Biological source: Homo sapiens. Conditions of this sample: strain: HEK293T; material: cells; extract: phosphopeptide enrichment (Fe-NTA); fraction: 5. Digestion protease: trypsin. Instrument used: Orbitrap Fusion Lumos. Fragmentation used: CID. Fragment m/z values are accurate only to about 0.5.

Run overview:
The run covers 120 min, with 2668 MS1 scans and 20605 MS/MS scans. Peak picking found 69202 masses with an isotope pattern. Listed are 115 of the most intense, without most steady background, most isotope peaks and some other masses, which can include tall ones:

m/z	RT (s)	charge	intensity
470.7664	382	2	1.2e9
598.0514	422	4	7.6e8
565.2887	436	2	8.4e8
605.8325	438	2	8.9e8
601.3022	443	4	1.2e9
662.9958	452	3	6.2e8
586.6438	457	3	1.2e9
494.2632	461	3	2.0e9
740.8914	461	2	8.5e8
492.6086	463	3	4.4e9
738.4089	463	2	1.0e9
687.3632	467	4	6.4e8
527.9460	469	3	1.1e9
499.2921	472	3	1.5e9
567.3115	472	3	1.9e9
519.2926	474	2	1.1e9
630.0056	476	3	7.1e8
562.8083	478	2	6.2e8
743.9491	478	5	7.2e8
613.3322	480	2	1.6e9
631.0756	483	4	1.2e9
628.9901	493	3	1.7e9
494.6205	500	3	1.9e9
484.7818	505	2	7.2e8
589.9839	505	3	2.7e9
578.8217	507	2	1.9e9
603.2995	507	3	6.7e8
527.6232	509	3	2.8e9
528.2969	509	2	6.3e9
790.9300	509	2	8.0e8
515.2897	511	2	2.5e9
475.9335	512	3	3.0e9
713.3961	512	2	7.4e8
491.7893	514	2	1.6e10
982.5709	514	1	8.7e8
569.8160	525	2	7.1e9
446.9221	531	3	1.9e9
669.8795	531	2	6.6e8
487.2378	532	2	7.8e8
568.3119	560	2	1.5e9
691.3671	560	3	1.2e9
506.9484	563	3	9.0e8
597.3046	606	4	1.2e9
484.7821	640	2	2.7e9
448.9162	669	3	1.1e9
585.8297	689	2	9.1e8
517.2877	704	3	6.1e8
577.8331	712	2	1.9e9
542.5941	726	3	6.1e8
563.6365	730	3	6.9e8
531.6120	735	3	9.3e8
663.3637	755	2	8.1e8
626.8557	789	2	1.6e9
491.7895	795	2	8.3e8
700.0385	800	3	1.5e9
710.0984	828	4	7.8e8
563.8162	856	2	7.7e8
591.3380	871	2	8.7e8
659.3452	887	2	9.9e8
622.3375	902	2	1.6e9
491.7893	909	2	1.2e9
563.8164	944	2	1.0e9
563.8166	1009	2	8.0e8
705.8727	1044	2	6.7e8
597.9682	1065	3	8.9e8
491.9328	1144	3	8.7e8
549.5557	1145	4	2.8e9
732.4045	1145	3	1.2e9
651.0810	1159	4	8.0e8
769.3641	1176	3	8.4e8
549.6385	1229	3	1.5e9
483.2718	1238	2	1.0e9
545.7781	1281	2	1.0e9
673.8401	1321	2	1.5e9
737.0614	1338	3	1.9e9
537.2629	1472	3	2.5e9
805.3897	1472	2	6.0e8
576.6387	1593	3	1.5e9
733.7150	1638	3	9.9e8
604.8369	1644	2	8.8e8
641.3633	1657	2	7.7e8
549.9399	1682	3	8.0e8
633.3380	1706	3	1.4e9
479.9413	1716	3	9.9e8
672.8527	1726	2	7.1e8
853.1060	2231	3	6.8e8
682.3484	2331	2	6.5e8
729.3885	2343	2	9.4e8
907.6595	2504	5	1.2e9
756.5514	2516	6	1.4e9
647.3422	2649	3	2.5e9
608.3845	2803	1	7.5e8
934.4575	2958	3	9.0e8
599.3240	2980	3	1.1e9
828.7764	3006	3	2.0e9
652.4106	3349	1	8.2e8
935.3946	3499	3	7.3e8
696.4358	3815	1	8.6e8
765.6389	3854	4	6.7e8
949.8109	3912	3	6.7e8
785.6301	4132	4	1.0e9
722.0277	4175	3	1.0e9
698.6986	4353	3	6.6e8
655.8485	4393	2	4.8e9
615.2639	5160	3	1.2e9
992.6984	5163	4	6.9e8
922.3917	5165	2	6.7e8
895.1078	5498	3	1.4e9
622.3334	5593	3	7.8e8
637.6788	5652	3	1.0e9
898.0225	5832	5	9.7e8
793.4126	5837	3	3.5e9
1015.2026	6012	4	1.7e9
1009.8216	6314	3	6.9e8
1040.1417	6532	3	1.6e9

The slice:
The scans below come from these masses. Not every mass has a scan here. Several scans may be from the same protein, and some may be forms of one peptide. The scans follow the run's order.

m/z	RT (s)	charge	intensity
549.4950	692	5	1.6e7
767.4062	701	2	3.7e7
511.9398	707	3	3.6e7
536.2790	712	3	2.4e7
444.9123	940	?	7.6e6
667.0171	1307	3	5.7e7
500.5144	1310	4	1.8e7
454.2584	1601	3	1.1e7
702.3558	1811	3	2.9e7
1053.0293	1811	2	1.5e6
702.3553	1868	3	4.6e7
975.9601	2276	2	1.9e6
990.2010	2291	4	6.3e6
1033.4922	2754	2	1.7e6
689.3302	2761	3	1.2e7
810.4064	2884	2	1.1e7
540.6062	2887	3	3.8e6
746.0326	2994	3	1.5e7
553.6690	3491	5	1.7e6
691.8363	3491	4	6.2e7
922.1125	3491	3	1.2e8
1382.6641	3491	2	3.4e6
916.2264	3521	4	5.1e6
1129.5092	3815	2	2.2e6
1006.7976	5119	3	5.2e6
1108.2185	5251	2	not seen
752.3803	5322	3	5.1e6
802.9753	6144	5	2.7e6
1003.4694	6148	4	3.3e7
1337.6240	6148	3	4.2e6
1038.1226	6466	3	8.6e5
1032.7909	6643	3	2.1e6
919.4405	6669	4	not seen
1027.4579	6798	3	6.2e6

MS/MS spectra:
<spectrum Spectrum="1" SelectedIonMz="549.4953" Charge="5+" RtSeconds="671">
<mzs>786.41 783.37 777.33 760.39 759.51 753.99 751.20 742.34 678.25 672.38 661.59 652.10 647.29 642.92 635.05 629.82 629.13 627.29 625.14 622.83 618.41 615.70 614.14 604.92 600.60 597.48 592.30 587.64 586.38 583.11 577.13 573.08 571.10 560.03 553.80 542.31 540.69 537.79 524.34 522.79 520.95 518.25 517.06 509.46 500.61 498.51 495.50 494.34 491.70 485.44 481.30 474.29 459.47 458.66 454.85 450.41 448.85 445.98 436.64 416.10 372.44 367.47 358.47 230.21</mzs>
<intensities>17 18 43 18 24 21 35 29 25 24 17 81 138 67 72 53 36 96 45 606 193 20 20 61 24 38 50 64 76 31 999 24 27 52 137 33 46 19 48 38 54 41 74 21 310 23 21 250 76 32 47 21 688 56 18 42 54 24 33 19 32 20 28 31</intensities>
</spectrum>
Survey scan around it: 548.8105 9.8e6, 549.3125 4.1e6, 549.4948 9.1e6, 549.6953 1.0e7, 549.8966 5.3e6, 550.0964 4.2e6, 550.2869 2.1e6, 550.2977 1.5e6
Interpreted peaks:
y4++: 459.47
b6++: 494.34
b9++: 652.10
b11-H3PO4+++: 577.13
Possible sequences:
1) [TMT6plex]-RPMEEDGEEK[TMT6plex]S[Phospho]PSK[TMT6plex]K[TMT6plex] | favoured
2) [TMT6plex]-RPMEEDGEEK[TMT6plex]SPS[Phospho]K[TMT6plex]K[TMT6plex] | outside chance
The peaks do not settle the modification site.
From: Interleukin enhancer-binding factor 3 (ILF3, Q12906)

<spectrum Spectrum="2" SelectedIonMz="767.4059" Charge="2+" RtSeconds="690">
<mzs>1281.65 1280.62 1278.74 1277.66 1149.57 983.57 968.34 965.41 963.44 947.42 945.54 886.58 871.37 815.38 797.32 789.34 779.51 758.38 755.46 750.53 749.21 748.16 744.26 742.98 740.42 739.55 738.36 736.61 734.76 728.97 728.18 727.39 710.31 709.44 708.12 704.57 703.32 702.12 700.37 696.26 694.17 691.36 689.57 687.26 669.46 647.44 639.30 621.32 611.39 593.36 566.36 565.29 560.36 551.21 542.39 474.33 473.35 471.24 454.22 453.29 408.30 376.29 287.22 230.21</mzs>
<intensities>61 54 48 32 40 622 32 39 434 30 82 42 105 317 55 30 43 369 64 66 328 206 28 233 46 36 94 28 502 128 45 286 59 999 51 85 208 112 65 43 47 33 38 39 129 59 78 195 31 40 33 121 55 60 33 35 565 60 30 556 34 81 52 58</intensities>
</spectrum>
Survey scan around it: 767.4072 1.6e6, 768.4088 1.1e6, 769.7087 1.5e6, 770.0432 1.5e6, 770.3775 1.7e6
Interpreted peaks:
y1: 376.29
y2: 473.35
y3: 560.36
y4: 647.44
y6: 815.38
y6++: 408.30
y7: 886.58
y8: 983.57
b1: 287.22
b3: 551.21
y3-H2O: 542.39
y5-H2O: 700.37
y10-H3PO4: 1149.57
b3-H3PO4: 453.29
b5-H3PO4: 621.32
b7-H3PO4: 789.34
b9-H3PO4: 963.44
a5: 691.36
precursor-H2O++: 758.38
b3-H3PO4 isotope: 454.22
y2 isotope: 474.33
Possible sequences:
1) [TMT6plex]-GPS[Phospho]PAPASSPK[TMT6plex] | secure
From: Splicing factor, arginine/serine-rich 19 (SCAF1, Q9H7N4)

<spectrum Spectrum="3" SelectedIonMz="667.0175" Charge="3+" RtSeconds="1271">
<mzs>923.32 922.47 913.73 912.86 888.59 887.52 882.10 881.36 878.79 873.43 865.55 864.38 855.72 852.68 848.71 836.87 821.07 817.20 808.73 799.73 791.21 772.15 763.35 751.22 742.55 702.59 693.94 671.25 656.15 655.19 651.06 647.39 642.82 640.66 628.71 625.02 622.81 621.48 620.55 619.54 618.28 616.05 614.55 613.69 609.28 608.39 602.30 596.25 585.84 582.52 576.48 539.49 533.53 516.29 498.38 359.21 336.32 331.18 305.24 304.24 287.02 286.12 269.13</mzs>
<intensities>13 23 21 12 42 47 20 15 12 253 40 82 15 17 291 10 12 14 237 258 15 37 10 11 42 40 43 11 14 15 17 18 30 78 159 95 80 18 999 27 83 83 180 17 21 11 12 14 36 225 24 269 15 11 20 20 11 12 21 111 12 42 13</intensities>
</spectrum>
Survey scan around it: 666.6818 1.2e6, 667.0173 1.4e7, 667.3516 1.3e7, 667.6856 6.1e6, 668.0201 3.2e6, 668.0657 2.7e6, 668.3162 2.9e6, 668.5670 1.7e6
Interpreted peaks:
y2: 304.24
y5: 873.43
y8++: 616.05
b10++: 848.71
y2-H2O: 286.12
y11-H3PO4++: 772.15
b10-H3PO4++: 799.73
b11-H3PO4++: 864.38
b11-H3PO4+++: 576.48
Possible sequences:
1) [TMT6plex]-ESRS[Phospho]PFLK[TMT6plex]PDER | probable
2) [TMT6plex]-ES[Phospho]RSPFLK[TMT6plex]PDER | outside chance
The peaks do not settle the modification site.
From: Splicing factor, arginine/serine-rich 19 (SCAF1, Q9H7N4)

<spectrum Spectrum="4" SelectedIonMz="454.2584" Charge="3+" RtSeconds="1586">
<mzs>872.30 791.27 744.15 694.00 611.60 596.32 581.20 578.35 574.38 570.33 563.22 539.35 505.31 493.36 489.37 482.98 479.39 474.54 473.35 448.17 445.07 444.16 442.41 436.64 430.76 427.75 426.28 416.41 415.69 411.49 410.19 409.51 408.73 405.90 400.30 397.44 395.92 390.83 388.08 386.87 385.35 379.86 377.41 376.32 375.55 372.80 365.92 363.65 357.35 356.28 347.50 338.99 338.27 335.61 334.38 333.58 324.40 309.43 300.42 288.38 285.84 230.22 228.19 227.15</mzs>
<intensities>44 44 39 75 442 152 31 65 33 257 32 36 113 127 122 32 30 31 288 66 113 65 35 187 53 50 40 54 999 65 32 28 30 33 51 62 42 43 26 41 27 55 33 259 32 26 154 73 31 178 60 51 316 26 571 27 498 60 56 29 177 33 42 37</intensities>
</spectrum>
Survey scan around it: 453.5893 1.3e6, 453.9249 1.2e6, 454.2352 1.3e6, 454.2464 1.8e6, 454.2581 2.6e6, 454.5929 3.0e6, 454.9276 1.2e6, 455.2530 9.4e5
Interpreted peaks:
y1: 376.32
y2: 473.35
y3: 570.33
y3++: 285.84
y4++: 334.38
b2: 426.28
b5: 791.27
b6++: 445.07
b7++: 493.36
y5-H2O++: 415.69
b4-H3PO4: 596.32
y1 isotope: 377.41
y2 isotope: 474.54
Possible sequences:
1) [TMT6plex]-VPST[Phospho]PPPK[TMT6plex] | uncertain
2) [TMT6plex]-VPS[Phospho]TPPPK[TMT6plex] | uncertain
The peaks do not settle the modification site.
From: Splicing factor, arginine/serine-rich 19 (SCAF1, Q9H7N4)

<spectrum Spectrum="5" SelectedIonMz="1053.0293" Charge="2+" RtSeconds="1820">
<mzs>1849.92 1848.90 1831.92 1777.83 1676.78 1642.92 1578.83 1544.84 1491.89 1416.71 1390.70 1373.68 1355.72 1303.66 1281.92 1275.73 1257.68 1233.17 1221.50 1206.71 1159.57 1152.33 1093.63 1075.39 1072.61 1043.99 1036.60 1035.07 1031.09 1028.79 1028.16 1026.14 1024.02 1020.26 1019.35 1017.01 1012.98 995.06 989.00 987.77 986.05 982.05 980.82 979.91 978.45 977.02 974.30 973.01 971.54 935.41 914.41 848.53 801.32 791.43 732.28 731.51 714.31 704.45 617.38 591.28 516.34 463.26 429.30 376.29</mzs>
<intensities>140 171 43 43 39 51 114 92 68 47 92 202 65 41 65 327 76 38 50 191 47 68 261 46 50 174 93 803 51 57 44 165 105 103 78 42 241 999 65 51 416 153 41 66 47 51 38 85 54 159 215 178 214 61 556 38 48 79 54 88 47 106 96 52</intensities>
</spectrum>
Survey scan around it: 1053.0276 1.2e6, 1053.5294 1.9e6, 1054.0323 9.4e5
Interpreted peaks:
y1: 376.29
y2: 463.26
y3: 591.28
y5: 791.43
y6: 848.53
y7: 935.41
y8: 1036.60
y9: 1093.63
y10: 1206.71
y11: 1373.68
y14: 1676.78
b2: 429.30
b3: 516.34
b4: 617.38
b5: 732.28
b10: 1257.68
b14: 1642.92
y11-H3PO4: 1275.73
y11-H2O: 1355.72
y12-H3PO4: 1390.70
y13-H3PO4: 1491.89
y14-H3PO4: 1578.83
b5-H2O: 714.31
b6-H3PO4: 801.32
b7-H3PO4: 914.41
b8-H3PO4: 971.54
b9-H3PO4: 1072.61
b10-H3PO4: 1159.57
b12-H3PO4: 1303.66
b13-H3PO4: 1416.71
b14-H3PO4: 1544.84
precursor-H2O++: 1043.99
Possible sequences:
1) [TMT6plex]-AQSTDS[Phospho]LGTSGSLQSK[TMT6plex] | secure
From: Rab GTPase-binding effector protein 1 (RABEP1, Q15276)

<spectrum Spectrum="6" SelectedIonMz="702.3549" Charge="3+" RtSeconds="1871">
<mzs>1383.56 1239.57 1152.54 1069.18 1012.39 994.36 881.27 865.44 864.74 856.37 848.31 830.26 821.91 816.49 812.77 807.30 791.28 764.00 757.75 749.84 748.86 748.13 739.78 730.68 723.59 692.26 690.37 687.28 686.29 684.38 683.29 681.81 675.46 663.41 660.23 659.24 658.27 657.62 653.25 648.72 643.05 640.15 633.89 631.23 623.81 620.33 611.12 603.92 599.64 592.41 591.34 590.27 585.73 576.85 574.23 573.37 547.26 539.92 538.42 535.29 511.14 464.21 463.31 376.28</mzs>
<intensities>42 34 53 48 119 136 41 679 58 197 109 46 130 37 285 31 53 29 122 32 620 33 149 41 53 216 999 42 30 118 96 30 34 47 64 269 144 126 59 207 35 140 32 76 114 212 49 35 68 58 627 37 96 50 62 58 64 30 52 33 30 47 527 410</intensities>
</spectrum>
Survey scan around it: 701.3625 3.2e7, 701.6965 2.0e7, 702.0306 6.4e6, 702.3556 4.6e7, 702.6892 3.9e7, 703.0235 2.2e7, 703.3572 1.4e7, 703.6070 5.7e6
Same neutral mass as scan 5, at another charge. A modification may sit on another residue here, which would move the fragments between the two sites. Shared peaks include that scan's y1, y2 and y3.
Interpreted peaks:
y1: 376.28
y2: 463.31
y3: 591.34
y9++: 547.26
y10++: 603.92
b7: 1012.39
b8++: 535.29
b9++: 585.73
b11++: 658.27
b13++: 757.75
b14++: 821.91
b15++: 865.44
y3-H2O: 573.37
b6-H2O: 881.27
b7-H2O: 994.36
b9-H2O: 1152.54
b9-H2O++: 576.85
b10-H2O: 1239.57
b10-H2O++: 620.33
b11-H2O++: 648.72
b12-H2O: 1383.56
b12-H2O++: 692.26
b13-H2O++: 748.86
b14-H2O++: 812.77
b15-H3PO4++: 816.49
b15-H2O++: 856.37
y2 isotope: 464.21
y3 isotope: 592.41
Possible sequences:
1) [TMT6plex]-AQS[Phospho]TDSLGTSGSLQSK[TMT6plex] | favoured
2) [TMT6plex]-AQST[Phospho]DSLGTSGSLQSK[TMT6plex] | outside chance
3) [TMT6plex]-AQSTDS[Phospho]LGTSGSLQSK[TMT6plex] | outside chance
The peaks do not settle the modification site.
From: Rab GTPase-binding effector protein 1 (RABEP1, Q15276)

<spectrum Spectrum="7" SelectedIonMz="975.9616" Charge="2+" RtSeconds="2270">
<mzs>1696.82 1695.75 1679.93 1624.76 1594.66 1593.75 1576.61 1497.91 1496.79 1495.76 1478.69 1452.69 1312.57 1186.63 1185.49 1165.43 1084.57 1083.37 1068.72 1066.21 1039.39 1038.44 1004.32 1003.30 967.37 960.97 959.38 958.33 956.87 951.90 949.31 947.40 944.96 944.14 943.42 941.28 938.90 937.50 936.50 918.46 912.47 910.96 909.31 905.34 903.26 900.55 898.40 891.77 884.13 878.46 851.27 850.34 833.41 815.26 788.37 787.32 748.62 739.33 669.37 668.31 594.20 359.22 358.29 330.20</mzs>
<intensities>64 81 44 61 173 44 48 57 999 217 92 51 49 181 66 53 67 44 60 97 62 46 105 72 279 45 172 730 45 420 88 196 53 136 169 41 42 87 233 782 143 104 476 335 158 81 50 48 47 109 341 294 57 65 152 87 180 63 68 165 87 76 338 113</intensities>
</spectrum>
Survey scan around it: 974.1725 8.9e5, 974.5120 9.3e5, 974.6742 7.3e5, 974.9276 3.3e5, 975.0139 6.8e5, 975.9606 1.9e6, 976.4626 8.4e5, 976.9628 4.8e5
Interpreted peaks:
y8: 850.34
y9: 951.90
y10: 1038.44
y11: 1185.49
y14: 1496.79
y15: 1593.75
b1: 358.29
y8-NH3: 833.41
y14-H2O: 1478.69
y15-H3PO4: 1495.76
y15-NH3: 1576.61
b5-H3PO4: 668.31
b6-H3PO4: 815.26
b8-H2O: 1083.37
b8-NH3: 1084.57
a1: 330.20
y15-H3PO4++ or b5-H2O: 748.62
precursor-H2O++: 967.37
b1 isotope: 359.22
b5-H3PO4 isotope: 669.37
y14 isotope: 1497.91
Possible sequences:
1) [TMT6plex]-QPSGS[Phospho]FSTPGSATYVR | uncertain
2) [TMT6plex]-QPS[Phospho]GSFSTPGSATYVR | outside chance
3) [TMT6plex]-QPSGSFST[Phospho]PGSATYVR | outside chance
4) [TMT6plex]-QPSGSFS[Phospho]TPGSATYVR | outside chance
The peaks do not settle the modification site.
From: Signal-induced proliferation-associated 1-like protein 3 (SIPA1L3, O60292)

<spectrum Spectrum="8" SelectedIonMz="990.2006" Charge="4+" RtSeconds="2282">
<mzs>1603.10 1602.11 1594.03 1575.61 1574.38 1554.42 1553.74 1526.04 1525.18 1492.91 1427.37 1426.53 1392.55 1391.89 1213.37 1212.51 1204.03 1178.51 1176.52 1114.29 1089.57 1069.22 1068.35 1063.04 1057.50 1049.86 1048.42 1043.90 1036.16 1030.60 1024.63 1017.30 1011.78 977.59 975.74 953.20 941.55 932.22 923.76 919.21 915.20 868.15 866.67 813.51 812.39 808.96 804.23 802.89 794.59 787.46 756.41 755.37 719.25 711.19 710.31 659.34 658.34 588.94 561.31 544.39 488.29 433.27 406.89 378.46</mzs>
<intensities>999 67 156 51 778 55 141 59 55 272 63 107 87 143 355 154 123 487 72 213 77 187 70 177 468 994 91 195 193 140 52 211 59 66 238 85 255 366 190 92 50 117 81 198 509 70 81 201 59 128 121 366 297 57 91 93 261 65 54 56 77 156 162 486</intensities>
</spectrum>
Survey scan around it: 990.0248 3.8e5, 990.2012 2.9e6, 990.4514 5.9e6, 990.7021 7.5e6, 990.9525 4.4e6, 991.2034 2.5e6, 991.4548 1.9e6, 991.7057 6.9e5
Interpreted peaks:
y2: 433.27
y3: 561.31
y4: 658.34
y5: 755.37
y5++: 378.46
y6: 812.39
y6++: 406.89
y7++: 488.29
y8: 1089.57
y9++: 588.94
y13++: 866.67
b7: 941.55
b8: 1069.22
b13++: 804.23
b14++: 868.15
b15++: 932.22
b18++: 1114.29
b19++: 1178.51
b22++: 1391.89
y3-NH3: 544.39
y22-H2O++: 1392.55
b20-H3PO4++: 1212.51
b16++ or y7: 975.74
b23-NH3++ or b23-H2O++: 1426.53
y4 isotope: 659.34
y5 isotope: 756.41
y6 isotope: 813.51
Possible sequences:
1) [TMT6plex]-PSYGSGYQSHQGQQQSYNQS[Phospho]PYSNYGPPQGK[TMT6plex] | probable
2) [TMT6plex]-PSYGSGYQSHQGQQQS[Phospho]YNQSPYSNYGPPQGK[TMT6plex] | outside chance
The peaks do not settle the modification site.
From: Interleukin enhancer-binding factor 3 (ILF3, Q12906)

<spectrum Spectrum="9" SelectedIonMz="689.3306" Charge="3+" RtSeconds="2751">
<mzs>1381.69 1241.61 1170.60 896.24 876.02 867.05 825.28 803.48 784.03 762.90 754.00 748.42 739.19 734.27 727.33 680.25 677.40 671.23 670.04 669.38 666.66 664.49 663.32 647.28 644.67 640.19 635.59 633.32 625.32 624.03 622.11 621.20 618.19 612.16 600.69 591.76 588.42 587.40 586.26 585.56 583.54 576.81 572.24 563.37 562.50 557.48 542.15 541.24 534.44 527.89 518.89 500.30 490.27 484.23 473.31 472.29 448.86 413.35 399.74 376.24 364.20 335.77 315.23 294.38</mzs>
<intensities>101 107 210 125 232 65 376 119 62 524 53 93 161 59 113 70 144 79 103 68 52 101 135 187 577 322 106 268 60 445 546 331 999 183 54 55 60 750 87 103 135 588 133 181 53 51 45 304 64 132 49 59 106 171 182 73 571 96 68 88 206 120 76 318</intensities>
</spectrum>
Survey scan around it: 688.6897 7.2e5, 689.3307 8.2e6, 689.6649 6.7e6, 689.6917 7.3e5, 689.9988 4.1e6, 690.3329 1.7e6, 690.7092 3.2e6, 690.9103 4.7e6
Interpreted peaks:
y1: 376.24
y2: 490.27
y3: 587.40
y3++: 294.38
y5: 825.28
y5++: 413.35
y6: 896.24
y6++: 448.86
y7++: 484.23
y9++: 583.54
y10++: 666.66
y12++: 784.03
b3: 500.30
b4: 647.28
b5: 734.27
b9: 1170.60
b9++: 585.56
b10: 1241.61
b10++: 621.20
y2-NH3: 473.31
y4-H3PO4++: 335.77
y5-H3PO4: 727.33
y5-H3PO4++: 364.20
y6-H3PO4++: 399.74
y9-H3PO4++: 534.44
b6-H3PO4: 803.48
b8-H2O++: 541.24
b9-H2O++: 576.81
b10-H3PO4++: 572.24
b10-H2O++: 612.16
b11-H3PO4++: 600.69
b12-H3PO4: 1381.69
y3 isotope: 588.42
Possible sequences:
1) [TMT6plex]-GNVFSS[Phospho]PTAAGT[Phospho]PNK[TMT6plex] | probable
From: Isoform 4 of Caldesmon (CALD1, Q05682-4) (or a close relative)

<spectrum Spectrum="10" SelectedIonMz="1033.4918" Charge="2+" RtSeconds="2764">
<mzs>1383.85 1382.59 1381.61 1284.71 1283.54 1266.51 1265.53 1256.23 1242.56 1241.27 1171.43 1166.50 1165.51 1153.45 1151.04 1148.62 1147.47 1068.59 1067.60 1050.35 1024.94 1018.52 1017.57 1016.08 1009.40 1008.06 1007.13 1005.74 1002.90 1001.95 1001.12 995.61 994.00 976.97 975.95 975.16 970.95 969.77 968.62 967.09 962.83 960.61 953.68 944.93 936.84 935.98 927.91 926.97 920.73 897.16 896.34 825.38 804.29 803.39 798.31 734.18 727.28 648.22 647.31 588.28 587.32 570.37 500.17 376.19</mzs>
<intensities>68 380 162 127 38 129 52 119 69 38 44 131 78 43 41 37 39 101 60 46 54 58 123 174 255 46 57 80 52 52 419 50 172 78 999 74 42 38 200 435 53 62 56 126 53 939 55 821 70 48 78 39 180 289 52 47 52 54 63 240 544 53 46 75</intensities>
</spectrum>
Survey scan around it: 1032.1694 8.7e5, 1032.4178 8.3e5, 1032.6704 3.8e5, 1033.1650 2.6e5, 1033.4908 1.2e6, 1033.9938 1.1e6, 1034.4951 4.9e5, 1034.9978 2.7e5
Same neutral mass as scan 9, at another charge and at about the same time. Shared peaks include that scan's b3, b4, y1, y3, y5 and y6.
Interpreted peaks:
y1: 376.19
y3: 587.32
y5: 825.38
y6: 896.34
y8: 1068.59
y9: 1165.51
b3: 500.17
b4: 647.31
y3-NH3: 570.37
y5-H3PO4: 727.28
y6-H3PO4: 798.31
y9-H3PO4: 1067.60
y9-H2O: 1147.47
b6-H3PO4: 803.39
b9-NH3: 1153.45
b12-H3PO4: 1381.61
y3 isotope: 588.28
b6-H3PO4 isotope: 804.29
y6 isotope: 897.16
Possible sequences:
1) [TMT6plex]-GNVFSS[Phospho]PTAAGT[Phospho]PNK[TMT6plex] | favoured
2) [TMT6plex]-GNVFS[Phospho]SPTAAGT[Phospho]PNK[TMT6plex] | outside chance
The peaks do not settle the modification site.
From: Isoform 4 of Caldesmon (CALD1, Q05682-4) (or a close relative)

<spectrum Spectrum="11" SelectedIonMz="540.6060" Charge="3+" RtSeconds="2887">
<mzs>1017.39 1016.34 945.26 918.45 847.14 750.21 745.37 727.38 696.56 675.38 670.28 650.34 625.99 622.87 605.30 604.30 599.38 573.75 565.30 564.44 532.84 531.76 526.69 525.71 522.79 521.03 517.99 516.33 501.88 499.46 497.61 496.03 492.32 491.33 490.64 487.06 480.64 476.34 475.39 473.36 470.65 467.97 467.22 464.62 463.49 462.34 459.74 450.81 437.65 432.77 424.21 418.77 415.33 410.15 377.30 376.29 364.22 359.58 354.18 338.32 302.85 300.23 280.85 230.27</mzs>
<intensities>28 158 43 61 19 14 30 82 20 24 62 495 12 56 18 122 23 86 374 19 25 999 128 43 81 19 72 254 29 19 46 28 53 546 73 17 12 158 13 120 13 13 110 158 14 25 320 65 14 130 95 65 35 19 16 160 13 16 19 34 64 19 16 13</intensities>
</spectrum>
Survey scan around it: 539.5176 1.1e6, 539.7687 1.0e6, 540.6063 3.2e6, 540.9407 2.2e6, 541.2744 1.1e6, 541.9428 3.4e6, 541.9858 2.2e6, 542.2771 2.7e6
Interpreted peaks:
y1: 376.29
y3: 604.30
y3++: 302.85
y4: 675.38
y4++: 338.32
b6: 945.26
b7: 1016.34
b6-H3PO4++: 424.21
b7-H3PO4: 918.45
b7-H3PO4++: 459.74
b9-H3PO4++: 573.75
y2 or b2: 491.33
b8-H3PO4++ or y8-H3PO4++: 516.33
y8++ or b8++: 565.30
y3 isotope: 605.30
b7 isotope: 1017.39
Possible sequences:
1) [TMT6plex]-FNGS[Phospho]TEALDK[TMT6plex] | probable
2) [TMT6plex]-FNGST[Phospho]EALDK[TMT6plex] | outside chance
The peaks do not settle the modification site.
From: Neurabin-2 (PPP1R9B, Q96SB3)

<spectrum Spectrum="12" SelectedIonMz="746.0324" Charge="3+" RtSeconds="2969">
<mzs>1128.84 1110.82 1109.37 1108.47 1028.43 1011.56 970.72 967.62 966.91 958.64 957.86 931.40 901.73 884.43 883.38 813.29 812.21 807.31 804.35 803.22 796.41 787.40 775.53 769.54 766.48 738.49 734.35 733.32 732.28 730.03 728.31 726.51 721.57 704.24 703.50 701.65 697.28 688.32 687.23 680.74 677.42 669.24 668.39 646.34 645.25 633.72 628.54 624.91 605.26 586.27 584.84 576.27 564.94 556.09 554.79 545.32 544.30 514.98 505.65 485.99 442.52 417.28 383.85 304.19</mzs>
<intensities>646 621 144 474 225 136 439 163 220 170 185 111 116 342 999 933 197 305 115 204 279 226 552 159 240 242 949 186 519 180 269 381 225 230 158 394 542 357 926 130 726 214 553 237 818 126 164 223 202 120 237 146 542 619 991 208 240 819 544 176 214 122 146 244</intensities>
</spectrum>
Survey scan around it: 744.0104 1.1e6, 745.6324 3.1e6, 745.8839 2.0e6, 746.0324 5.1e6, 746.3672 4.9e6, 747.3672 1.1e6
Interpreted peaks:
y2: 304.19
y3: 417.28
y5: 645.25
y6: 732.28
y7: 803.22
y8: 931.40
y9: 1028.43
y9++: 514.98
y11++: 633.72
y12++: 677.42
y14++: 775.53
b4: 586.27
b5: 687.23
b7: 883.38
b17++: 966.91
y11-H3PO4++: 584.84
b14-H2O++: 787.40
b17-H2O++: 957.86
y10++ or b10++: 605.26
b12-H3PO4++ or y12-H2O++: 668.39
y14-H3PO4++ or y13++: 726.51
y14-H2O++ or b6-H2O: 766.48
y5 isotope: 646.34
b5 isotope: 688.32
y6 isotope: 733.32
y7 isotope: 804.35
b7 isotope: 884.43
Possible sequences:
1) [TMT6plex]-TPASTPVSGT[Phospho]PQASPMIER | uncertain
2) [TMT6plex]-TPASTPVSGTPQAS[Phospho]PMIER | uncertain
The peaks do not settle the modification site.
From: BAR/IMD domain-containing adapter protein 2-like 1 (BAIAP2L1, Q9UHR4)

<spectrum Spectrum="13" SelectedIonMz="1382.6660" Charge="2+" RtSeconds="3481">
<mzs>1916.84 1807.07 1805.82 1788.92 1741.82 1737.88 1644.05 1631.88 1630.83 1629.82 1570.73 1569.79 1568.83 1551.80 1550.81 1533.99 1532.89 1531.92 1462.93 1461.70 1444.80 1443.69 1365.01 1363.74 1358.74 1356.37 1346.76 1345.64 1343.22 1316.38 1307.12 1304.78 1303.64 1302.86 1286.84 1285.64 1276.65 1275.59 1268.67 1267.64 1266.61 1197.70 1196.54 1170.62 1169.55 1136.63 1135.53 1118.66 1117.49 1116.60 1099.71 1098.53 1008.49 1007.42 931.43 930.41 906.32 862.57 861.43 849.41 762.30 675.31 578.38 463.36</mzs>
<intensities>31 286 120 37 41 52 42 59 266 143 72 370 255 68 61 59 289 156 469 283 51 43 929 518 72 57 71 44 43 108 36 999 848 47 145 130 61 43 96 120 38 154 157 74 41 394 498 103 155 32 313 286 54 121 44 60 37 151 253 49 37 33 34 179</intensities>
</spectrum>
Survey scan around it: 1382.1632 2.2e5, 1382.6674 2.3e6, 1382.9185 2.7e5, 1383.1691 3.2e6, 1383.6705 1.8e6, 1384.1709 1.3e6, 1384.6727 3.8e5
Interpreted peaks:
y2: 463.36
y3: 578.38
y5: 861.43
y7: 1099.71
y8: 1196.54
y9: 1267.64
y11: 1461.70
y12: 1532.89
y13: 1629.82
b5: 675.31
b6: 762.30
b7: 849.41
b9: 1007.42
b10: 1135.53
b12: 1303.64
b15: 1568.83
y8-H3PO4: 1098.53
y9-H3PO4: 1169.55
y10-H3PO4: 1266.61
y10-H2O: 1346.76
y11-H3PO4: 1363.74
y11-H2O: 1443.69
y11-NH3: 1444.80
y13-H3PO4: 1531.92
b10-H2O: 1117.49
b12-H2O: 1285.64
b15-H2O: 1550.81
b15-NH3: 1551.80
b18-H3PO4: 1805.82
a12: 1275.59
y5 isotope: 862.57
b9 isotope: 1008.49
b10-H2O isotope: 1118.66
b10 isotope: 1136.63
y9 isotope: 1268.67
y12 isotope: 1533.99
Possible sequences:
1) [TMT6plex]-EAASSSSGTQPAPPAPAS[Phospho]PWDSK[TMT6plex] | secure
From: Splicing factor, arginine/serine-rich 19 (SCAF1, Q9H7N4)

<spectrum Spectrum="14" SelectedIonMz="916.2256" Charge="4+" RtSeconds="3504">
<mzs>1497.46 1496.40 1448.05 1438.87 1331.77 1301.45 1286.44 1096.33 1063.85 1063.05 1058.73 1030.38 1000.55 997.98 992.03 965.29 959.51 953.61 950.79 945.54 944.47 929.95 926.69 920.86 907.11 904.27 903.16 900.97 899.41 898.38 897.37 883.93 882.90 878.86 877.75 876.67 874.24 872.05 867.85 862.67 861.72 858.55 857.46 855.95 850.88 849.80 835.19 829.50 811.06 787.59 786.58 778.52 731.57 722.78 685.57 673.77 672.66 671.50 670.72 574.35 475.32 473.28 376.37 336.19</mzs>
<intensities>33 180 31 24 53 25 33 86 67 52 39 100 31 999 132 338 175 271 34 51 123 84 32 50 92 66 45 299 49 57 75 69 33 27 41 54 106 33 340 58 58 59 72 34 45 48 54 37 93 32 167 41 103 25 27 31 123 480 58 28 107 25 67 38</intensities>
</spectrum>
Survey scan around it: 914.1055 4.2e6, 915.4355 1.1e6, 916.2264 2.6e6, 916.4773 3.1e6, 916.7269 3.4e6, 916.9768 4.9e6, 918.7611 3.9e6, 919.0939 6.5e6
Interpreted peaks:
y1: 376.37
y2: 475.32
y3: 574.35
y4: 671.50
y4++: 336.19
y5: 786.58
y6: 857.46
y7: 944.47
y17++: 1000.55
b15+++: 811.06
b18+++: 907.11
b20++: 1438.87
b20+++: 959.51
b21++: 1496.40
b21+++: 997.98
b22+++: 1030.38
b17-H2O+++: 867.85
b18-H2O+++: 900.97
b19-H2O+++: 929.95
b21-H3PO4+++: 965.29
b18-H3PO4+++ or b17+++: 874.24
y4 isotope: 672.66
y5 isotope: 787.59
y7 isotope: 945.54
Possible sequences:
1) [TMT6plex]-EK[TMT6plex]EEETK[TMT6plex]TSNGDLS[Phospho]DSTVSADPVVK[TMT6plex] | outside chance
2) [TMT6plex]-EK[TMT6plex]EEETK[TMT6plex]TS[Phospho]NGDLSDSTVSADPVVK[TMT6plex] | outside chance
3) [TMT6plex]-EK[TMT6plex]EEETK[TMT6plex]T[Phospho]SNGDLSDSTVSADPVVK[TMT6plex] | outside chance
4) [TMT6plex]-EK[TMT6plex]EEET[Phospho]K[TMT6plex]TSNGDLSDSTVSADPVVK[TMT6plex] | outside chance
The peaks do not settle the modification site.
From: WASH complex subunit 4 (WASHC4, Q2M389), if the peptide is right

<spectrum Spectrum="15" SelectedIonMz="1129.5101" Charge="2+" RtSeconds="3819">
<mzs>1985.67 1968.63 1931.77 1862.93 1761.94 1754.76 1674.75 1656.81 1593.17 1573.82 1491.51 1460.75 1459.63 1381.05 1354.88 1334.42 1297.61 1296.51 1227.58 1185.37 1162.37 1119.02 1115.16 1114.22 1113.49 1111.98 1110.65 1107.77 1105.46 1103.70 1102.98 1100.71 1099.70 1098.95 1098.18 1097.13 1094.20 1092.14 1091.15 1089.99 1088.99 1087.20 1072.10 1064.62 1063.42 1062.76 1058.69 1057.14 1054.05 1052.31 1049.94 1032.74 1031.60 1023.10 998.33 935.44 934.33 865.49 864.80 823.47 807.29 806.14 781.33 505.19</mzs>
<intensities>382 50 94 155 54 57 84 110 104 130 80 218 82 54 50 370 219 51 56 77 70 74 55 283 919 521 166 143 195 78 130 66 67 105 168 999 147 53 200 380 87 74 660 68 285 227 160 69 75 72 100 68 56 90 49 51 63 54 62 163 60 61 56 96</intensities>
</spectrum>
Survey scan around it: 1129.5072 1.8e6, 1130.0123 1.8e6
Interpreted peaks:
y4: 505.19
y7: 806.14
y11: 1296.51
y12: 1459.63
y9-H2O: 1063.42
y14-NH3: 1656.81
b5-H2O: 781.33
b7-H2O: 1031.60
b10-H3PO4: 1354.88
y9-H2O isotope: 1064.62
Possible sequences:
1) [TMT6plex]-S[Phospho]TSTLYSQFQTAESENR | uncertain
2) [TMT6plex]-STS[Phospho]TLYSQFQTAESENR | outside chance
3) [TMT6plex]-ST[Phospho]STLYSQFQTAESENR | outside chance
4) [TMT6plex]-STST[Phospho]LYSQFQTAESENR | outside chance
The peaks do not settle the modification site.
From: Myotubularin-related protein 5 (SBF1, O95248)

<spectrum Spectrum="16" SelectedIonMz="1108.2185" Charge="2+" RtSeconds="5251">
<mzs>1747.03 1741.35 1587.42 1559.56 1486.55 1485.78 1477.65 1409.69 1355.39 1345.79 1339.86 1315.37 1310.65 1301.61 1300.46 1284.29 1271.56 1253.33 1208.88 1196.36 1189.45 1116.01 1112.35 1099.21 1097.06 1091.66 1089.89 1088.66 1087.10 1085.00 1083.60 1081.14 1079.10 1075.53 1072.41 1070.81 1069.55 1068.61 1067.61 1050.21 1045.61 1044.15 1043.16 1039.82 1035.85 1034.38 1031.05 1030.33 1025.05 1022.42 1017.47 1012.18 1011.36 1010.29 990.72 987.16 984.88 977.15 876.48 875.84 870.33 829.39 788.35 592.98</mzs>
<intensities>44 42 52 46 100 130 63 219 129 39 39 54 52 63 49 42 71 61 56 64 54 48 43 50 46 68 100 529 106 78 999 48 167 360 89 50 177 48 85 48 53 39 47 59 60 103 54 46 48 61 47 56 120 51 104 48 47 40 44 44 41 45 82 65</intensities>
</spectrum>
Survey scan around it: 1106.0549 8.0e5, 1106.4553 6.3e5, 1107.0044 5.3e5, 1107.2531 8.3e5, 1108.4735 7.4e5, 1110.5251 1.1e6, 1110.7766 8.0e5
Interpreted peaks: none made
Possible sequences: unknown

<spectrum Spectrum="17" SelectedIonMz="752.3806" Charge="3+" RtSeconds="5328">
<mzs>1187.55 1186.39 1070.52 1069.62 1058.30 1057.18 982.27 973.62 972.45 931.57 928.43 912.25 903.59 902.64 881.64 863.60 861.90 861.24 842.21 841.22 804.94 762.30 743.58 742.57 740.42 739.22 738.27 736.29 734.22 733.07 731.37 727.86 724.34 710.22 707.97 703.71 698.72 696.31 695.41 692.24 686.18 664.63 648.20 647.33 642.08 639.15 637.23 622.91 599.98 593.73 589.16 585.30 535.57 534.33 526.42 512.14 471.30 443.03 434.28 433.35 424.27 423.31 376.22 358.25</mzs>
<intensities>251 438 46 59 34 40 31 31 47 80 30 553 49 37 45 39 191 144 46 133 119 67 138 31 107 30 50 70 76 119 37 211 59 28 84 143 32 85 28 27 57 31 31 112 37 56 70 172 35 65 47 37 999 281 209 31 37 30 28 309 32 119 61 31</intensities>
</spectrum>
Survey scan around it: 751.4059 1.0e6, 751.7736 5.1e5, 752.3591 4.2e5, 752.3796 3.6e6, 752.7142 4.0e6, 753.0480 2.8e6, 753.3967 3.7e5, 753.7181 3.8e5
Interpreted peaks:
y1: 376.22
y2: 433.35
y3: 534.33
y4: 647.33
y5: 762.30
y7: 972.45
y8: 1069.62
y8++: 535.57
y9++: 599.98
y11++: 707.97
b2: 512.14
b4: 710.22
b5: 841.22
b6: 928.43
b8: 1186.39
b12++: 804.94
b13++: 861.24
b14++: 912.25
y8-H2O++: 526.42
b4-H2O: 692.24
b15-H2O++: 931.57
y2 isotope: 434.28
y4 isotope: 648.20
b5 isotope: 842.21
y7 isotope: 973.62
y8 isotope: 1070.52
b8 isotope: 1187.55
Possible sequences:
1) [TMT6plex]-TT[Phospho]PTMSEEPPLDLTGK[TMT6plex] | probable
2) [TMT6plex]-T[Phospho]TPTMSEEPPLDLTGK[TMT6plex] | outside chance
The peaks do not settle the modification site.
From: Signal-induced proliferation-associated 1-like protein 3 (SIPA1L3, O60292)

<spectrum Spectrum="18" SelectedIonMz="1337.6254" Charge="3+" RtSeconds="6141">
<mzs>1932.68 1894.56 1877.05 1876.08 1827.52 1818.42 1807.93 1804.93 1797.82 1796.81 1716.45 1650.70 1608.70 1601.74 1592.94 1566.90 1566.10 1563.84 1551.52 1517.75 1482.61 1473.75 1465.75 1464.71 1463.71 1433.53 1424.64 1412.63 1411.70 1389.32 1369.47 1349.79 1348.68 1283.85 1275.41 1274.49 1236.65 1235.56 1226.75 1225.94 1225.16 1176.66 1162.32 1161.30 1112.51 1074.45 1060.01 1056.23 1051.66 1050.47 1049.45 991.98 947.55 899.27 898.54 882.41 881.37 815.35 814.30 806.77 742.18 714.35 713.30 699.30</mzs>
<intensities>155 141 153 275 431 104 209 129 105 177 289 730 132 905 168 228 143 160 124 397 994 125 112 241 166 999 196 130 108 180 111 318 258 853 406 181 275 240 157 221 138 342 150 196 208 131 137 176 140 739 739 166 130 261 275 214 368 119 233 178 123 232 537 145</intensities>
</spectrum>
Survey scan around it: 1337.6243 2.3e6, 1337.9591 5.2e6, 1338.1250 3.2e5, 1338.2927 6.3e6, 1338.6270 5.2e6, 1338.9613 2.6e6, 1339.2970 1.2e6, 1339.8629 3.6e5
Interpreted peaks:
y7: 713.30
y9: 881.37
y11: 1049.45
y13: 1235.56
y14: 1348.68
y15: 1463.71
y27++: 1369.47
b5: 699.30
b6: 814.30
b8: 1074.45
b11: 1411.70
b12: 1482.61
b15++: 947.55
b21++: 1225.16
b28++: 1566.10
y22-H2O++: 1050.47
b12-H2O: 1464.71
b15-H3PO4++: 898.54
b16-H2O: 1932.68
b20-H3PO4++: 1112.51
y22++ or b18-H2O++: 1060.01
b10 or b22++: 1274.49
y7 isotope: 714.35
b6 isotope: 815.35
y9 isotope: 882.41
b12-H2O isotope: 1465.75
Possible sequences:
1) [TMT6plex]-APEGDDFLSLHAES[Phospho]DGEGALQVDLGEPAPAPPAADSR | probable
From: Splicing factor, arginine/serine-rich 19 (SCAF1, Q9H7N4)

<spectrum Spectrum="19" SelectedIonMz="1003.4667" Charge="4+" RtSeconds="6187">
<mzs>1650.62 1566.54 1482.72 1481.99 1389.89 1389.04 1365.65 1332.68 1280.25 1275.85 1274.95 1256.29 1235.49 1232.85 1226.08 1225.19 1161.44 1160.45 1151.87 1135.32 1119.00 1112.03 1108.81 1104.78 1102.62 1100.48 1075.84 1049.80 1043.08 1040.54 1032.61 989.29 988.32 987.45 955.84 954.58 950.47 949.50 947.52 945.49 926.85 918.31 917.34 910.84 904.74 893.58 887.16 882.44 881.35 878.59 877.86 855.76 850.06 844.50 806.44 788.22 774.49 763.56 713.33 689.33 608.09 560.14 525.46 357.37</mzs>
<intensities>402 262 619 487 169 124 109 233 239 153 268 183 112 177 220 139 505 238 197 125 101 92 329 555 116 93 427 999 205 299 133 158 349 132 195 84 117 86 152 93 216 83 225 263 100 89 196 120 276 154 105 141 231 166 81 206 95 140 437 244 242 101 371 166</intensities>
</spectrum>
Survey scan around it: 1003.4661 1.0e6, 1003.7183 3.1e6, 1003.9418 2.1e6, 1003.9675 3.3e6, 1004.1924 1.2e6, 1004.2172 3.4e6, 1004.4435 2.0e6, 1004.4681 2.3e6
Same neutral mass as scan 18, at another charge. Recurring here: that scan's b12, b15++, b21++, y7, y9, y11 and y13.
Interpreted peaks:
y7: 713.33
y7++: 357.37
y9: 881.35
y11: 1049.80
y11++: 525.46
y13: 1235.49
b12: 1482.72
b13++: 806.44
b15++: 947.52
b17++: 1040.54
b19++: 1104.78
b21++: 1225.19
b22++: 1274.95
b24++: 1389.04
b26++: 1481.99
b16-H3PO4++: 926.85
b20-H3PO4++: 1112.03
y24-H3PO4++ or b20-H2O++: 1151.87
b9 or b20++: 1161.44
y9 isotope: 882.44
Possible sequences:
1) [TMT6plex]-APEGDDFLSLHAES[Phospho]DGEGALQVDLGEPAPAPPAADSR | probable
From: Splicing factor, arginine/serine-rich 19 (SCAF1, Q9H7N4)

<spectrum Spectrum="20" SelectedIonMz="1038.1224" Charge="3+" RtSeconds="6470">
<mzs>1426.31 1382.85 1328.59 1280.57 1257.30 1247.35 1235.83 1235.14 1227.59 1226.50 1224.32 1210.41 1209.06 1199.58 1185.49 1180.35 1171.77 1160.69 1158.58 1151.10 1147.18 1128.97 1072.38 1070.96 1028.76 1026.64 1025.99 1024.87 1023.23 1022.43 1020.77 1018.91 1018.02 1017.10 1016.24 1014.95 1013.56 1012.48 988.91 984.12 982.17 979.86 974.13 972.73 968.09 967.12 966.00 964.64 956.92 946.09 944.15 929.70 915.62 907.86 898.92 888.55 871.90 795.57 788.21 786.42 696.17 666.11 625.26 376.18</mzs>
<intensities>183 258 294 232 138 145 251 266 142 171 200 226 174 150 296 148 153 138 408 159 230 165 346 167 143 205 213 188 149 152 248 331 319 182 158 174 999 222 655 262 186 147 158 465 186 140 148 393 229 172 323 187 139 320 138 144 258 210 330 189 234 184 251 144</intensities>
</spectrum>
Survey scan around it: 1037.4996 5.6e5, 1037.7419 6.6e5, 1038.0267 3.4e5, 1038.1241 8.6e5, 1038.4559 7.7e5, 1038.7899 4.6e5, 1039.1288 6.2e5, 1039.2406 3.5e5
Interpreted peaks:
y5: 625.26
y6: 696.17
y9: 1072.38
y10: 1185.49
b4: 788.21
b14++: 907.86
b15++: 964.64
b16++: 1020.77
b18++: 1158.58
b19++: 1209.06
b23++: 1426.31
y11-H2O: 1280.57
b14-H2O++: 898.92
Possible sequences:
1) [TMT6plex]-S[Phospho]PM[Oxidation]M[Oxidation]PENAENEGDALLQFTAEFSSR | probable
From: FAS-associated factor 1 (FAF1, Q9UNN5)

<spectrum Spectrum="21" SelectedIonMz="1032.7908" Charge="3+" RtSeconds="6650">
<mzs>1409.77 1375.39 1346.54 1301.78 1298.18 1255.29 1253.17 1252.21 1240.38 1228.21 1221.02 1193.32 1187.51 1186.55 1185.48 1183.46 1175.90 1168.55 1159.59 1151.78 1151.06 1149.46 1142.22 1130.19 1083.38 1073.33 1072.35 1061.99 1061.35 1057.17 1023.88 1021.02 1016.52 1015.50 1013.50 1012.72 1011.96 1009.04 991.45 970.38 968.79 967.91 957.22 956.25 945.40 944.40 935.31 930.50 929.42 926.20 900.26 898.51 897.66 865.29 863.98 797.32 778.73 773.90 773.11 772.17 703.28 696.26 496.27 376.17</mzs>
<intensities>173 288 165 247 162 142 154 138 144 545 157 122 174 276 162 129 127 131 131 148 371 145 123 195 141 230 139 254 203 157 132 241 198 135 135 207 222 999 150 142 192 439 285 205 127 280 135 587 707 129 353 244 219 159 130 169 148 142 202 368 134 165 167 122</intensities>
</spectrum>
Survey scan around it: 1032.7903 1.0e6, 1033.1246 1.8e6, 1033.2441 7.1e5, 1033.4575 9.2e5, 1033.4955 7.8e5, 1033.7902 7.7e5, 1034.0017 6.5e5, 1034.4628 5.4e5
Interpreted peaks:
y4: 496.27
y6: 696.26
y7: 797.32
y8: 944.40
y9: 1072.35
y10: 1185.48
b4: 772.17
b8: 1183.46
b14++: 900.26
b15++: 956.25
y10-NH3: 1168.55
b21-H3PO4++: 1252.21
b4 isotope: 773.11
y8 isotope: 945.40
Possible sequences:
1) [TMT6plex]-S[Phospho]PMM[Oxidation]PENAENEGDALLQFTAEFSSR | uncertain
2) [TMT6plex]-S[Phospho]PM[Oxidation]MPENAENEGDALLQFTAEFSSR | uncertain
The peaks do not settle the modification site.
From: FAS-associated factor 1 (FAF1, Q9UNN5)

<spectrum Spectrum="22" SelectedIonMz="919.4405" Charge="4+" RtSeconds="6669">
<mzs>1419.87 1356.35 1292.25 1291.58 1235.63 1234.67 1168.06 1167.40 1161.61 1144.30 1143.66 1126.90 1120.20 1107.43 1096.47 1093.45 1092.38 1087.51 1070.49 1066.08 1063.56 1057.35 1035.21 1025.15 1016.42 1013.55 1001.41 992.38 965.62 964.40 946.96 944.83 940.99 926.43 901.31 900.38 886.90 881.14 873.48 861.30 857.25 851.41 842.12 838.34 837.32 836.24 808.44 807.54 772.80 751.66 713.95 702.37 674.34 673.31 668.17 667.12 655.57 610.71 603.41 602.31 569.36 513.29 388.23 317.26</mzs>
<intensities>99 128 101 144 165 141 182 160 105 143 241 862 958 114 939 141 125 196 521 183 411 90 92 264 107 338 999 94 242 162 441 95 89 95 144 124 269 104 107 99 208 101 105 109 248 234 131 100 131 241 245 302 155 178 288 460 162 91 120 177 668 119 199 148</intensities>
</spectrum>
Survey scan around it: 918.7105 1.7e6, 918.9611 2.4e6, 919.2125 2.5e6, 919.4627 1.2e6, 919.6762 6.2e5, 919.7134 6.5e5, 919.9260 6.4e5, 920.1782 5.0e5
Interpreted peaks:
y3: 602.31
y11++: 772.80
y17++: 1144.30
y21+++: 1001.41
y23+++: 1063.56
b7: 673.31
b13++: 808.44
b17++: 1066.08
b20++: 1235.63
b10-H2O: 1013.55
Possible sequences:
1) [Acetyl]-ASTEGANNM[Oxidation]PK[TMT6plex]QVEVRMHDSHLGS[Phospho]EEPK[TMT6plex] | outside chance
2) [Acetyl]-ASTEGANNMPK[TMT6plex]QVEVRM[Oxidation]HDSHLGS[Phospho]EEPK[TMT6plex] | outside chance
The peaks do not settle the modification site.
From: Excitatory amino acid transporter 2 (SLC1A2, P43004), if the peptide is right

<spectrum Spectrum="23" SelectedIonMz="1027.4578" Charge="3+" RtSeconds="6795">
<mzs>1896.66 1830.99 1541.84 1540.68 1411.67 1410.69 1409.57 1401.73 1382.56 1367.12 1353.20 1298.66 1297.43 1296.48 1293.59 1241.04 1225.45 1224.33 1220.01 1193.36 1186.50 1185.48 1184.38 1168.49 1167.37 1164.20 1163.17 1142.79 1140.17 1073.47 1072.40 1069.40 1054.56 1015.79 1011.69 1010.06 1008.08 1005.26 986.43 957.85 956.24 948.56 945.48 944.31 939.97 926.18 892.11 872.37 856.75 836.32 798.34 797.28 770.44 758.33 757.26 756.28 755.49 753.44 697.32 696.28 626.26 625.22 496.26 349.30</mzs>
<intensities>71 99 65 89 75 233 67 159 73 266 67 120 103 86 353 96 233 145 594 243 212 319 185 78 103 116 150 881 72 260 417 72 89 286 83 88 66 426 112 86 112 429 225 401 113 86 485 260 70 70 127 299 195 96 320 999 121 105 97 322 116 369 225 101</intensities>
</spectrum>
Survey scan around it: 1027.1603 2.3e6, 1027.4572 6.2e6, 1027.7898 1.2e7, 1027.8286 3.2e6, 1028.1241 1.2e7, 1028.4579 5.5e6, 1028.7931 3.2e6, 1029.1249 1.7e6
Compared with scan 20, this peptide measures about 31.99 Da lighter. Shared peaks include that scan's y6, y9 and y10. Moved by the same mass, divided by the ion's charge: scan 20's b4 to 756.28, b14++ to 892.11, b15++ to 948.56, b16++ to 1005.26, b18++ to 1142.79.
Interpreted peaks:
y4: 496.26
y6: 696.28
y7: 797.28
y8: 944.31
y9: 1072.40
y10: 1185.48
y11: 1298.66
y17++: 957.85
y21++: 1163.17
b4: 756.28
b8: 1167.37
b9: 1296.48
b11++: 770.44
b13++: 856.75
b14++: 892.11
b15++: 948.56
b16++: 1005.26
b18++: 1142.79
b19++: 1193.36
b8-H3PO4: 1069.40
b16-H3PO4++: 956.24
a10: 1382.56
y5 or b3: 625.22
y6 isotope: 697.32
b4 isotope: 757.26
y7 isotope: 798.34
y8 isotope: 945.48
y9 isotope: 1073.47
y10 isotope: 1186.50
Possible sequences:
1) [TMT6plex]-S[Phospho]PMMPENAENEGDALLQFTAEFSSR | secure
From: FAS-associated factor 1 (FAF1, Q9UNN5)

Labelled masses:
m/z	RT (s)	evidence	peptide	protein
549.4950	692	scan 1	[TMT6plex]-RPMEEDGEEK[TMT6plex]S[Phospho]PSK[TMT6plex]K[TMT6plex] (site uncertain)	ILF3
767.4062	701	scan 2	[TMT6plex]-GPS[Phospho]PAPASSPK[TMT6plex]	SCAF1
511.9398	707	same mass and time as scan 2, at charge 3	[TMT6plex]-GPS[Phospho]PAPASSPK[TMT6plex]	SCAF1
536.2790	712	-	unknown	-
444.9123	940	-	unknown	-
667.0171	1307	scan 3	[TMT6plex]-ESRS[Phospho]PFLK[TMT6plex]PDER (site uncertain)	SCAF1
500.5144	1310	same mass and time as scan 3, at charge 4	[TMT6plex]-ESRS[Phospho]PFLK[TMT6plex]PDER (site uncertain)	SCAF1
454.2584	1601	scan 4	[TMT6plex]-VPST[Phospho]PPPK[TMT6plex] (site uncertain)	SCAF1
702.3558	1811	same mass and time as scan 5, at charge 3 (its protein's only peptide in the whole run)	[TMT6plex]-AQSTDS[Phospho]LGTSGSLQSK[TMT6plex]	RABEP1 (rests on one peptide)
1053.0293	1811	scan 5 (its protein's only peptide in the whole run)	[TMT6plex]-AQSTDS[Phospho]LGTSGSLQSK[TMT6plex]	RABEP1 (rests on one peptide)
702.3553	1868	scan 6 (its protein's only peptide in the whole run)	[TMT6plex]-AQS[Phospho]TDSLGTSGSLQSK[TMT6plex] (site uncertain)	RABEP1 (rests on one peptide)
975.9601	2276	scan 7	[TMT6plex]-QPSGS[Phospho]FSTPGSATYVR (site uncertain)	SIPA1L3
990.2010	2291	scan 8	[TMT6plex]-PSYGSGYQSHQGQQQSYNQS[Phospho]PYSNYGPPQGK[TMT6plex] (site uncertain)	ILF3
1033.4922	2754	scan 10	[TMT6plex]-GNVFSS[Phospho]PTAAGT[Phospho]PNK[TMT6plex] (site uncertain)	CALD1 (or a close relative)
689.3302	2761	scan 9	[TMT6plex]-GNVFSS[Phospho]PTAAGT[Phospho]PNK[TMT6plex]	CALD1 (or a close relative)
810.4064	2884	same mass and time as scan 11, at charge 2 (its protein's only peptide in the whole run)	[TMT6plex]-FNGS[Phospho]TEALDK[TMT6plex] (site uncertain)	PPP1R9B (rests on one peptide)
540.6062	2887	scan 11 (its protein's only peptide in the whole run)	[TMT6plex]-FNGS[Phospho]TEALDK[TMT6plex] (site uncertain)	PPP1R9B (rests on one peptide)
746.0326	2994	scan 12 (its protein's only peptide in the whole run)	[TMT6plex]-TPASTPVSGT[Phospho]PQASPMIER (site uncertain)	BAIAP2L1 (rests on one peptide)
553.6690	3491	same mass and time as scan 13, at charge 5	[TMT6plex]-EAASSSSGTQPAPPAPAS[Phospho]PWDSK[TMT6plex]	SCAF1
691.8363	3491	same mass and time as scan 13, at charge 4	[TMT6plex]-EAASSSSGTQPAPPAPAS[Phospho]PWDSK[TMT6plex]	SCAF1
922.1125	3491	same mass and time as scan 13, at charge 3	[TMT6plex]-EAASSSSGTQPAPPAPAS[Phospho]PWDSK[TMT6plex]	SCAF1
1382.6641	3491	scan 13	[TMT6plex]-EAASSSSGTQPAPPAPAS[Phospho]PWDSK[TMT6plex]	SCAF1
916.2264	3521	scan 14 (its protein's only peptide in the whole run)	[TMT6plex]-EK[TMT6plex]EEETK[TMT6plex]TSNGDLS[Phospho]DSTVSADPVVK[TMT6plex] (only a guess)	WASHC4, if the peptide is right (rests on one peptide)
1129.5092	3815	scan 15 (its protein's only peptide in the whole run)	[TMT6plex]-S[Phospho]TSTLYSQFQTAESENR (site uncertain)	SBF1 (rests on one peptide)
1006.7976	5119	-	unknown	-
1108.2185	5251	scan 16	unknown	-
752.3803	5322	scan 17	[TMT6plex]-TT[Phospho]PTMSEEPPLDLTGK[TMT6plex] (site uncertain)	SIPA1L3
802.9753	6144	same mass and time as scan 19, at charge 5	[TMT6plex]-APEGDDFLSLHAES[Phospho]DGEGALQVDLGEPAPAPPAADSR	SCAF1
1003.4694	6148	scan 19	[TMT6plex]-APEGDDFLSLHAES[Phospho]DGEGALQVDLGEPAPAPPAADSR	SCAF1
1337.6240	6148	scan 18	[TMT6plex]-APEGDDFLSLHAES[Phospho]DGEGALQVDLGEPAPAPPAADSR	SCAF1
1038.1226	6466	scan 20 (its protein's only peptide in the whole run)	[TMT6plex]-S[Phospho]PM[Oxidation]M[Oxidation]PENAENEGDALLQFTAEFSSR	FAF1 (rests on one peptide)
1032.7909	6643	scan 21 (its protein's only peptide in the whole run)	[TMT6plex]-S[Phospho]PMM[Oxidation]PENAENEGDALLQFTAEFSSR (site uncertain)	FAF1 (rests on one peptide)
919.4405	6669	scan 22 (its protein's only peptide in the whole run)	[Acetyl]-ASTEGANNM[Oxidation]PK[TMT6plex]QVEVRMHDSHLGS[Phospho]EEPK[TMT6plex] (only a guess)	SLC1A2, if the peptide is right (rests on one peptide)
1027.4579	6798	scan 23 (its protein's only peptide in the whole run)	[TMT6plex]-S[Phospho]PMMPENAENEGDALLQFTAEFSSR	FAF1 (rests on one peptide)

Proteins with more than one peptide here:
- Scans 1 and 8: 2 peptides of Interleukin enhancer-binding factor 3 (ILF3, Q12906). These scans cover residues 372-386 and 743-773 of its 894 residues.
- Scans 2, 3, 4, 13, 18 and 19: 5 peptides of Splicing factor, arginine/serine-rich 19 (SCAF1, Q9H7N4). These scans cover residues 440-476, 531-553, 717-727, 871-882 and 973-980 of its 1312 residues.
- Scans 7 and 17: 2 peptides of Signal-induced proliferation-associated 1-like protein 3 (SIPA1L3, O60292). These scans cover residues 1156-1171 and 1702-1717 of its 1781 residues.